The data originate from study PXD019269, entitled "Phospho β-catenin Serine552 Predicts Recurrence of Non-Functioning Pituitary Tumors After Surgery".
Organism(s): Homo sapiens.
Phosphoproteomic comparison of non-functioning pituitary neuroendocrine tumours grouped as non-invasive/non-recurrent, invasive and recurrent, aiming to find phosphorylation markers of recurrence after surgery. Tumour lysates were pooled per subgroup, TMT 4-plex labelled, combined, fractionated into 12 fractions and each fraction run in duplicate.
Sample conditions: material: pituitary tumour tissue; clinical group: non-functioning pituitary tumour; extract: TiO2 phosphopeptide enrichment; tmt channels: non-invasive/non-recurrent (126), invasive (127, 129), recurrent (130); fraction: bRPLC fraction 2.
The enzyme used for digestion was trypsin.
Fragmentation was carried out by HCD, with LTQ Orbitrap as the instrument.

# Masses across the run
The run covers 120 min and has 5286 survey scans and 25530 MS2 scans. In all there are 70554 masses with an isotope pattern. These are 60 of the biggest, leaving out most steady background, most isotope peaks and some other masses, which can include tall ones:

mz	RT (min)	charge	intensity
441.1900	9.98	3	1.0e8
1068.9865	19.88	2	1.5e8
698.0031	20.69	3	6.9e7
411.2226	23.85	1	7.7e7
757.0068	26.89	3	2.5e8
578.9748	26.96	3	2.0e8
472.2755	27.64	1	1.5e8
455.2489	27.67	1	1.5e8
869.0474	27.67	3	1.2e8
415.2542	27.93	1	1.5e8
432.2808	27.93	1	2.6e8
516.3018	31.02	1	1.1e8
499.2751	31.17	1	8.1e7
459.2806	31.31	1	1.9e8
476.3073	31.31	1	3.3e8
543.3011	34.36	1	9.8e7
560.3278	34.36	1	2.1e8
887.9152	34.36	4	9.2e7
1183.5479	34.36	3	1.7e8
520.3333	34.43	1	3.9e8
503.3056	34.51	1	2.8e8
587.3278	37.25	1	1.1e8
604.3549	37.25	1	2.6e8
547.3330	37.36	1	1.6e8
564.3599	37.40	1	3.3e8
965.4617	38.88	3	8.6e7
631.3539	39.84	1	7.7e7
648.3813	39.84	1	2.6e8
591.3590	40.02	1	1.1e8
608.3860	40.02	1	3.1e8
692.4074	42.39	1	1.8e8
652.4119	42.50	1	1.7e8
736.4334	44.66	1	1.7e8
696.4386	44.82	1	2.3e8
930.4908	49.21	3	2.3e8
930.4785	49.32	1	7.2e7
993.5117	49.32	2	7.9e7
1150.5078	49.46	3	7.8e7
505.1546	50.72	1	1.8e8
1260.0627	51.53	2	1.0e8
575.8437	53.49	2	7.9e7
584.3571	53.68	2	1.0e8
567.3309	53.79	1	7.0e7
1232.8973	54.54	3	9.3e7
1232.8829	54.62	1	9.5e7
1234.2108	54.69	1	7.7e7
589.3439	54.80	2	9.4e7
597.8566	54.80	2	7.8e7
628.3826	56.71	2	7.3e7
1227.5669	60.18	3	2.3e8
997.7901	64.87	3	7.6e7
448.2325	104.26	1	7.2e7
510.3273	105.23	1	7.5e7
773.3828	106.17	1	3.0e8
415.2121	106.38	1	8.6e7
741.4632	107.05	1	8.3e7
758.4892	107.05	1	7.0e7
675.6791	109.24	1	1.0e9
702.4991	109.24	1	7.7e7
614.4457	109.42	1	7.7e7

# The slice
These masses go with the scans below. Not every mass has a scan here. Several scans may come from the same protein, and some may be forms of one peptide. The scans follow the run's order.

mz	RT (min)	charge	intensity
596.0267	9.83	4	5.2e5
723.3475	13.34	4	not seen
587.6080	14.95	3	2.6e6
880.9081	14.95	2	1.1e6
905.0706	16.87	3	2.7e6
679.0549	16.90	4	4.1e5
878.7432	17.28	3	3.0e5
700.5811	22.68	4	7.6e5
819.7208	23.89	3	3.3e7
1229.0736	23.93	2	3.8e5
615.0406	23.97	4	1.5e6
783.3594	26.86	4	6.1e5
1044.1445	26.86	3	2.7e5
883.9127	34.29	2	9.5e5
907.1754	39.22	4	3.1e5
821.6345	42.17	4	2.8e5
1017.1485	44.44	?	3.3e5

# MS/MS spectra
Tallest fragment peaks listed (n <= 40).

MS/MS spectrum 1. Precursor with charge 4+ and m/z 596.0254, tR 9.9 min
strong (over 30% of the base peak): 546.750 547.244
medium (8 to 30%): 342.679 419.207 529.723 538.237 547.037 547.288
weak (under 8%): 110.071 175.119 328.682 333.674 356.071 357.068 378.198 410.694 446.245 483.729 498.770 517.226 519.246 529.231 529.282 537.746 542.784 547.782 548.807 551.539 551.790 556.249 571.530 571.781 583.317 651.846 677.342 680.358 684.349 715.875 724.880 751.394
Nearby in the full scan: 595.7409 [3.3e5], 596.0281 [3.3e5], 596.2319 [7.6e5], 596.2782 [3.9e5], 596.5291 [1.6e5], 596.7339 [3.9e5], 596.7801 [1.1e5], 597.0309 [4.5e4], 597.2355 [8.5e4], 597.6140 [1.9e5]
What it could be:
#1 (tmt)-SETHAAGHS(ph)QEK(tmt)THS(ph)R, possible
#2 (tmt)-SETHAAGHS(ph)QEK(tmt)T(ph)HSR, unlikely
#3 (tmt)-SETHAAGHSQEK(tmt)T(ph)HS(ph)R, unlikely
These differ only in where the modification sits.
Protein: Secretogranin-1 (CHGB, P05060)
Assignments for the leading candidate: 110.07 (imm(H)), 175.12 (y1), 333.67 (b4-H2O(2+)), 342.68 (b4(2+)), 378.20 (b5(2+)), 446.25 (b2), 529.28 (b3-H2O), 547.29 (b3), 548.81 (y7-H3PO4(2+)), 571.53 (prec-H3PO4(4+)), 571.78 (prec-H3PO4(4+) M+1), 684.35 (b4)

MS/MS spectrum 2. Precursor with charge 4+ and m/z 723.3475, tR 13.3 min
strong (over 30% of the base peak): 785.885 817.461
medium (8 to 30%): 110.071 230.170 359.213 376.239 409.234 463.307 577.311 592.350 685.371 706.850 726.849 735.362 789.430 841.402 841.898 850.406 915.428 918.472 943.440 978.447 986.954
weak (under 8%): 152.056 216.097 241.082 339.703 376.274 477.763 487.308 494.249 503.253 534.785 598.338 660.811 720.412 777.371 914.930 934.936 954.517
What it could be:
#1 EK(tmt)SSQESGEETGSQENHPQESK(tmt), confident
Protein: Secretogranin-1 (CHGB, P05060)
Assignments: 110.07 (imm(H)), 216.10 (int(SQ)), 230.17 (intact tag), 376.27 (y1), 409.23 (y5(2+)), 463.31 (y2), 477.76 (y6(2+)), 487.31 (b2), 494.25 (b7-H2O(2+)), 503.25 (b7(2+)), 534.79 (y7(2+)), 592.35 (y3), 660.81 (b10(2+)), 706.85 (y10(2+)), 720.41 (y4), 726.85 (y11-NH3(2+)), 735.36 (y11(2+)), 777.37 (y12-NH3(2+)), 785.89 (y12(2+)), 789.43 (b5), 817.46 (y5), 841.40 (y13-H2O(2+)), 841.90 (y13-NH3(2+)), 850.41 (y13(2+)), 914.93 (y14(2+)), 915.43 (y14(2+) M+1), 918.47 (b6), 943.44 (y15(2+)), 954.52 (y6), 978.45 (y16-NH3(2+)), 986.95 (y16(2+))

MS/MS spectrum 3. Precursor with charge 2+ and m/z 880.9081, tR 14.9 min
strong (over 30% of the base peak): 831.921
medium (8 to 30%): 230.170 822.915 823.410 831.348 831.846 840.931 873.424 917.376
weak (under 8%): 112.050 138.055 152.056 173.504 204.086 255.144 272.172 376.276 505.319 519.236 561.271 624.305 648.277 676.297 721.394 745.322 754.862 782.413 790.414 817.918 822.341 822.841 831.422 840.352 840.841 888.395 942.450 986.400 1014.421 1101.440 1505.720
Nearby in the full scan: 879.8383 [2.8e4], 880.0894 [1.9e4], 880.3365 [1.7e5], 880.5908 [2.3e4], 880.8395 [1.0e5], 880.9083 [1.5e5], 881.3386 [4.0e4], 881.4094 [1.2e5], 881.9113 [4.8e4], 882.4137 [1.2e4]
What it could be:
#1 (tmt)-GERGEDS(ph)SEEK(tmt), confident
Protein: Secretogranin-1 (CHGB, P05060)
Assignments: 230.17 (intact tag), 376.28 (y1), 505.32 (y2), 624.31 (y9-H3PO4(2+)), 721.39 (y4), 790.41 (y5-H3PO4), 831.92 (prec-H3PO4(2+)), 873.42 (b6), 888.40 (y5), 942.45 (b7-H3PO4), 986.40 (y6-NH3)

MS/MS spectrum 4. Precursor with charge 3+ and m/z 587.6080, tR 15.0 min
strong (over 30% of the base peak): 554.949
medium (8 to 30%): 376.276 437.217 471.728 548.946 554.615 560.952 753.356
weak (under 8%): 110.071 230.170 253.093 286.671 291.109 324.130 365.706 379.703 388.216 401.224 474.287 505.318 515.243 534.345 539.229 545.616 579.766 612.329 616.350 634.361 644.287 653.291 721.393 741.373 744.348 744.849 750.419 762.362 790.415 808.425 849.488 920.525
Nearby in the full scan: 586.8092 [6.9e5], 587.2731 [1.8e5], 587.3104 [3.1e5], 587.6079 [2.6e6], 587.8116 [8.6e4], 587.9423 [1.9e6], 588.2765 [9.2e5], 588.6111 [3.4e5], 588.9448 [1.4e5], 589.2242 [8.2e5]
Same neutral mass as scan 3, at another charge and at about the same time. Shared peaks include that scan's y1, y2 and y4.
What it could be:
#1 (tmt)-GERGEDS(ph)SEEK(tmt), confident
Protein: Secretogranin-1 (CHGB, P05060)
Assignments: 230.17 (intact tag), 286.67 (b3(2+)), 376.28 (y1), 379.70 (b5(2+)), 437.22 (b6(2+)), 471.73 (b7-H3PO4(2+)), 505.32 (y2), 515.24 (b8-H3PO4(2+)), 554.95 (prec-H3PO4(3+)), 579.77 (b9-H3PO4(2+)), 612.33 (b4-NH3), 616.35 (y3-H2O), 634.36 (y3), 644.29 (b10-H3PO4(2+)), 721.39 (y4), 741.37 (b5-NH3), 790.42 (y5-H3PO4)

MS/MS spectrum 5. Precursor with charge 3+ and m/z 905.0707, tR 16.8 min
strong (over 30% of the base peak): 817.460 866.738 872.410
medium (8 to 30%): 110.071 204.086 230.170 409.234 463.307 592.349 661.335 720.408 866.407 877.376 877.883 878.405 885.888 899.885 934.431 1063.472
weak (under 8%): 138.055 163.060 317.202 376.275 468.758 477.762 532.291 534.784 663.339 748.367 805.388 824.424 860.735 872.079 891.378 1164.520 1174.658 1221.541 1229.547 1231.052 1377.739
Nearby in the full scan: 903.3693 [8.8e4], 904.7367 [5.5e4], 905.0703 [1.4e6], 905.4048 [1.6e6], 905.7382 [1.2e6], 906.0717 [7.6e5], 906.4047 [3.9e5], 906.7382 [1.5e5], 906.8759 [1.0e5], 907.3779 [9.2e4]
Compared with scan 2, the neutral mass is about 177.17 Da lighter. Shared peaks include scan 2's y1, y2, y3, y4, y5, y5(2+), y6(2+) and y7(2+).
What it could be:
#1 (tmt)-SSQESGEETGS(ph)QENHPQESK(tmt), confident
Protein: Secretogranin-1 (CHGB, P05060)
Assignments: 110.07 (imm(H)), 230.17 (intact tag), 317.20 (b1), 376.28 (y1), 409.23 (y5(2+)), 463.31 (y2), 468.76 (y6-H2O(2+)), 477.76 (y6(2+)), 532.29 (b3), 534.78 (y7(2+)), 592.35 (y3), 661.34 (b4), 663.34 (y9(2+)), 720.41 (y4), 748.37 (b5), 805.39 (b6), 817.46 (y5), 872.41 (prec-H3PO4(3+)), 899.89 (b15-H3PO4(2+)), 934.43 (b7), 1063.47 (b8), 1164.52 (b9), 1221.54 (b10)

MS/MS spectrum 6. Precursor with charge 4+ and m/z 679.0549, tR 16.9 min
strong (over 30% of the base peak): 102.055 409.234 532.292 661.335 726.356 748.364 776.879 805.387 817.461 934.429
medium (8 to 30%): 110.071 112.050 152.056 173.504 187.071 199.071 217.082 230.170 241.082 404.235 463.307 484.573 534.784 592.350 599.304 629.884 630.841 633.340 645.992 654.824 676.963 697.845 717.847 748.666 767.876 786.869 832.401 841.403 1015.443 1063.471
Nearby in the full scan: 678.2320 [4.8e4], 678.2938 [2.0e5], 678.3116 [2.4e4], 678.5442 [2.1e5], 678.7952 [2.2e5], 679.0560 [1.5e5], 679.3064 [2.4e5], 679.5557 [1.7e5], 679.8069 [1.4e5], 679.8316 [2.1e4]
Same neutral mass as scan 5, in a different charge state and at about the same time. Shared peaks include that scan's b6, b7, b8, y2, y3, y5, y5(2+) and y7(2+).
What it could be:
#1 (tmt)-SSQESGEETGS(ph)QENHPQESK(tmt), confident
Protein: Secretogranin-1 (CHGB, P05060)
Assignments: 102.06 (imm(E)), 110.07 (imm(H)), 187.07 (int(GE)), 199.07 (int(ES-H2O)), 217.08 (int(ES)), 230.17 (intact tag), 404.24 (b2), 409.23 (y5(2+)), 463.31 (y2), 532.29 (b3), 534.78 (y7(2+)), 592.35 (y3), 599.30 (y8(2+)), 633.34 (a4), 654.82 (y9-NH3(2+)), 661.34 (b4), 697.85 (y10-H3PO4(2+)), 726.36 (y11-H3PO4(2+)), 748.36 (b5), 776.88 (y12-H3PO4(2+)), 805.39 (b6), 817.46 (y5), 841.40 (y13-H3PO4(2+)), 934.43 (b7), 1063.47 (b8)

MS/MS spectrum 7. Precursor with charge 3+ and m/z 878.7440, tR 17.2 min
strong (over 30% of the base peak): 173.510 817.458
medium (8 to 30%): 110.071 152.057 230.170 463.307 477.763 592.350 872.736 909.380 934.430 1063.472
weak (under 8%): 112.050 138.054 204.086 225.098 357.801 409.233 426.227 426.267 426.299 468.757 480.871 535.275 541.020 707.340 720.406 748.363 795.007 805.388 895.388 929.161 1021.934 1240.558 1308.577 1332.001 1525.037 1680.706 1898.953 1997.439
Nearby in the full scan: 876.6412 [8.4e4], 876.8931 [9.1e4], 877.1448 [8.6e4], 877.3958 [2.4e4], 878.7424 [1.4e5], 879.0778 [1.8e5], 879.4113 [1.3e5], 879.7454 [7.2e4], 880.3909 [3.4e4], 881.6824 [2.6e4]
Relative to scan 5, the neutral mass is about 78.98 Da lighter. The peaks in common include that scan's b7, b8, y2, y3, y4, y5, y5(2+) and y6(2+).
What it could be:
#1 (tmt)-SSQESGEETGSQEN(deam)HPQESK(tmt), probable
Protein: Secretogranin-1 (CHGB, P05060)
Assignments: 110.07 (imm(H)), 230.17 (intact tag), 409.23 (y5(2+)), 463.31 (y2), 468.76 (y6-H2O(2+)), 477.76 (y6(2+)), 535.28 (y7(2+)), 592.35 (y3), 707.34 (y10(2+)), 720.41 (y4), 748.36 (b5), 805.39 (b6), 817.46 (y5), 872.74 (prec-H2O(3+)), 909.38 (b15(2+)), 934.43 (b7), 1021.93 (b17(2+)), 1063.47 (b8), 1308.58 (b11), 1680.71 (b14)

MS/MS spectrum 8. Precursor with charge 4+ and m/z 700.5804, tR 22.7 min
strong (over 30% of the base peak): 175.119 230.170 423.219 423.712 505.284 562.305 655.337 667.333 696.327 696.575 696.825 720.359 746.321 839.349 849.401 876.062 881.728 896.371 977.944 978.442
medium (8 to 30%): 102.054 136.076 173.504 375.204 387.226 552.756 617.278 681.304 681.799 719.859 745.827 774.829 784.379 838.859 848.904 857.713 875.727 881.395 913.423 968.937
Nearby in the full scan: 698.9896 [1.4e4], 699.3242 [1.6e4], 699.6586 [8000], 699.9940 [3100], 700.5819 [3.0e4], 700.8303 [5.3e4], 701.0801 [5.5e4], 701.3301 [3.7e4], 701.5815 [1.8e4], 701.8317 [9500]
What it could be:
#1 (tmt)-SQREDEEEEEGENYQK(tmt)GER, confident
Protein: Secretogranin-1 (CHGB, P05060)
Assignments: 102.05 (imm(E)), 136.08 (imm(Y)), 175.12 (y1), 230.17 (intact tag), 375.20 (y7(3+)), 423.22 (b5(2+)), 505.28 (y6(2+)), 562.31 (y7(2+)), 655.34 (y9(2+)), 681.30 (b9(2+)), 696.33 (prec-NH3(4+)), 696.58 (prec-NH3(4+) M+1), 696.83 (prec-NH3(4+) M+2), 719.86 (y10(2+)), 720.36 (y10(2+) M+1), 745.83 (b10(2+)), 784.38 (y11(2+)), 838.86 (b12(2+)), 848.90 (y12(2+)), 849.40 (y12(2+) M+1), 875.73 (b18(3+)), 876.06 (b18(3+) M+1), 913.42 (y13(2+)), 968.94 (y14-H2O(2+)), 977.94 (y14(2+)), 978.44 (y14(2+) M+1)

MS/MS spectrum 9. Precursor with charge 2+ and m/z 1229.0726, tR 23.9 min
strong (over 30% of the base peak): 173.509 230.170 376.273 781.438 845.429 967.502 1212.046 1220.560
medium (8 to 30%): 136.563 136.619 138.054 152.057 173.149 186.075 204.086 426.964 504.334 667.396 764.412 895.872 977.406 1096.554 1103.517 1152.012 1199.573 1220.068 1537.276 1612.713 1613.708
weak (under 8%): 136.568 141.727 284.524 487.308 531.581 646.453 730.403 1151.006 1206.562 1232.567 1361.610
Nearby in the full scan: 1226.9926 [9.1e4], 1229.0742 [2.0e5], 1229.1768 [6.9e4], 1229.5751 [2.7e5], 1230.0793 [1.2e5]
What it could be:
#1 (tmt)-SQREDEEEEEGENYQK(tmt), confident
Protein: Secretogranin-1 (CHGB, P05060)
Assignments: 230.17 (intact tag), 376.27 (y1), 487.31 (y2-NH3), 504.33 (y2), 667.40 (y3), 730.40 (b4), 764.41 (y4-NH3), 781.44 (y4), 845.43 (b5), 895.87 (b13(2+)), 967.50 (y6), 977.41 (b14(2+)), 1096.55 (y7), 1103.52 (b7), 1220.07 (prec-H2O(2+)), 1220.56 (prec-NH3(2+)), 1232.57 (b8), 1361.61 (b9), 1612.71 (y11), 1613.71 (y11 M+1)

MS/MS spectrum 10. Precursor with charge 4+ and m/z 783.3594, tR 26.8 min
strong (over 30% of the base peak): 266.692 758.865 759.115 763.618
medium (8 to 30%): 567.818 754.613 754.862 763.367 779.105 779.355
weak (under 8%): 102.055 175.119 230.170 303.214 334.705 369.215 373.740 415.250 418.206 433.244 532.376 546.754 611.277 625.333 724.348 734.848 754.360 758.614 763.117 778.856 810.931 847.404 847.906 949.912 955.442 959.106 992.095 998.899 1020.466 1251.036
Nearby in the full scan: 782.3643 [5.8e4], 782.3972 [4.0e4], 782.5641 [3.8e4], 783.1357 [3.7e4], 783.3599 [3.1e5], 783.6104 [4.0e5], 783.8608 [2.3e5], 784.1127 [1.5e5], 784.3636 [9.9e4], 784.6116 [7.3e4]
What it could be:
#1 (tmt)-GQPRS(ph)QEESEEGEEDATSEVDK(tmt)R, confident
Protein: Secretogranin-1 (CHGB, P05060)
Assignments: 102.06 (imm(E)), 175.12 (y1), 230.17 (intact tag), 266.69 (y2(2+)), 334.71 (b4(2+)), 369.22 (b5-H3PO4(2+)), 373.74 (y4(2+)), 415.25 (b2), 418.21 (b5(2+)), 433.24 (b6-H3PO4(2+)), 532.38 (y2), 546.75 (b7(2+)), 567.82 (y8(2+)), 611.28 (b8(2+)), 625.33 (y9(2+)), 734.85 (b11-H3PO4(2+)), 758.87 (prec-H3PO4(4+)), 759.12 (prec-H3PO4(4+) M+1), 778.86 (prec-H2O(4+)), 779.11 (prec-NH3(4+)), 779.36 (prec-NH3(4+) M+1), 847.40 (y13(2+)), 847.91 (y13(2+) M+1), 949.91 (b15-H3PO4(2+)), 955.44 (y15(2+)), 998.90 (b15(2+)), 1251.04 (b21-H3PO4(2+))

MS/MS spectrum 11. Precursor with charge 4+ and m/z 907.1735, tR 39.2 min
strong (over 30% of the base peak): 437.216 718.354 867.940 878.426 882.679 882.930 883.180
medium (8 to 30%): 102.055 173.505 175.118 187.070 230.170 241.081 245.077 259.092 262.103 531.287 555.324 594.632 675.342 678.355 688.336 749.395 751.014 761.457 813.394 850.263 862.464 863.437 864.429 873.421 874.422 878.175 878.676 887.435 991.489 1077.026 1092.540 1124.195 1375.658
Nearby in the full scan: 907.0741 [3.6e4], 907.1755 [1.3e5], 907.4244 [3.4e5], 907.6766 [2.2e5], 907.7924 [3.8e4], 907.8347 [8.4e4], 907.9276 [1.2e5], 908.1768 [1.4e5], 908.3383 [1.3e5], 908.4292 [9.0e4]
What it could be:
#1 (tmt)-GERGEDS(ph)SEEK(tmt)HLEEPGETQNAFLNER, possible
#2 (tmt)-GERGEDSS(ph)EEK(tmt)HLEEPGETQNAFLNER, possible
These differ only in where the modification sits.
Protein: Secretogranin-1 (CHGB, P05060)
Assignments for the leading candidate: 102.06 (imm(E)), 175.12 (y1), 230.17 (intact tag), 437.22 (b6(2+)), 531.29 (y4), 678.36 (y5), 688.34 (y12(2+)), 749.40 (y6), 751.01 (b15(3+)), 863.44 (y7), 873.42 (b6), 874.42 (b6 M+1), 882.68 (prec-H3PO4(4+)), 882.93 (prec-H3PO4(4+) M+1), 883.18 (prec-H3PO4(4+) M+2), 991.49 (y8), 1077.03 (b15-H3PO4(2+)), 1092.54 (y9), 1375.66 (y12)

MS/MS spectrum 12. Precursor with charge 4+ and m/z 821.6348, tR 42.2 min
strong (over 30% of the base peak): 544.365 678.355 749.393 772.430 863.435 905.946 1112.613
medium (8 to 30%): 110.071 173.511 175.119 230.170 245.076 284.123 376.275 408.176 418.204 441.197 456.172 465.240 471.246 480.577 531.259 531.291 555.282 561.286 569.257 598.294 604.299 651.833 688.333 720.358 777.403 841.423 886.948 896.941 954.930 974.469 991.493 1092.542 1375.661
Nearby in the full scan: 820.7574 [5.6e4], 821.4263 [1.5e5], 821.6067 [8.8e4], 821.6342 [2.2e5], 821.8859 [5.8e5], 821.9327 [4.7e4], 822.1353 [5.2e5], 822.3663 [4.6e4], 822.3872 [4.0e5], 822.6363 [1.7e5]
What it could be:
#1 (tmt)-GEDS(ph)SEEK(tmt)HLEEPGETQNAFLNER, possible
#2 (tmt)-GEDSS(ph)EEK(tmt)HLEEPGETQNAFLNER, possible
These differ only in where the modification sits.
Protein: Secretogranin-1 (CHGB, P05060)
Assignments for the leading candidate: 110.07 (imm(H)), 175.12 (y1), 230.17 (intact tag), 245.08 (int(ED)), 284.12 (int(EPG)), 418.20 (y3), 531.26 (b3), 531.29 (y4), 651.83 (b8-H3PO4(2+)), 678.36 (y5), 688.33 (y12(2+)), 720.36 (b9-H3PO4(2+)), 749.39 (y6), 841.42 (b11-H3PO4(2+)), 863.44 (y7), 905.95 (b12-H3PO4(2+)), 954.93 (b12(2+)), 974.47 (y8-NH3), 991.49 (y8), 1092.54 (y9), 1375.66 (y12)

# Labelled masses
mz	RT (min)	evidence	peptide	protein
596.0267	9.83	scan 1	(tmt)-SETHAAGHS(ph)QEK(tmt)THS(ph)R (site uncertain)	CHGB
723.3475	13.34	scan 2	EK(tmt)SSQESGEETGSQENHPQESK(tmt)	CHGB
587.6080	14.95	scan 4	(tmt)-GERGEDS(ph)SEEK(tmt)	CHGB
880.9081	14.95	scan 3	(tmt)-GERGEDS(ph)SEEK(tmt)	CHGB
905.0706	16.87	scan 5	(tmt)-SSQESGEETGS(ph)QENHPQESK(tmt)	CHGB
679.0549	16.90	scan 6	(tmt)-SSQESGEETGS(ph)QENHPQESK(tmt)	CHGB
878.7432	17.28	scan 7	(tmt)-SSQESGEETGSQEN(deam)HPQESK(tmt)	CHGB
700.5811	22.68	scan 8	(tmt)-SQREDEEEEEGENYQK(tmt)GER	CHGB
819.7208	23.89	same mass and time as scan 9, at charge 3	(tmt)-SQREDEEEEEGENYQK(tmt)	CHGB
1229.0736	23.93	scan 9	(tmt)-SQREDEEEEEGENYQK(tmt)	CHGB
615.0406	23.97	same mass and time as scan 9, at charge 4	(tmt)-SQREDEEEEEGENYQK(tmt)	CHGB
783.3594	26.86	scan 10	(tmt)-GQPRS(ph)QEESEEGEEDATSEVDK(tmt)R	CHGB
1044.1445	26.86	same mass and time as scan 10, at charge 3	(tmt)-GQPRS(ph)QEESEEGEEDATSEVDK(tmt)R	CHGB
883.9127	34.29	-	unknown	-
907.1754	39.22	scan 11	(tmt)-GERGEDS(ph)SEEK(tmt)HLEEPGETQNAFLNER (site uncertain)	CHGB
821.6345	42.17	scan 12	(tmt)-GEDS(ph)SEEK(tmt)HLEEPGETQNAFLNER (site uncertain)	CHGB
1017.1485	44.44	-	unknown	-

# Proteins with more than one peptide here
- Scans 1, 2, 3, 4, 5, 6, 7, 8, 9, 10, 11 and 12: 9 peptides of Secretogranin-1 (CHGB, P05060). These scans cover residues 160-202 and 217-277 of its 677 residues.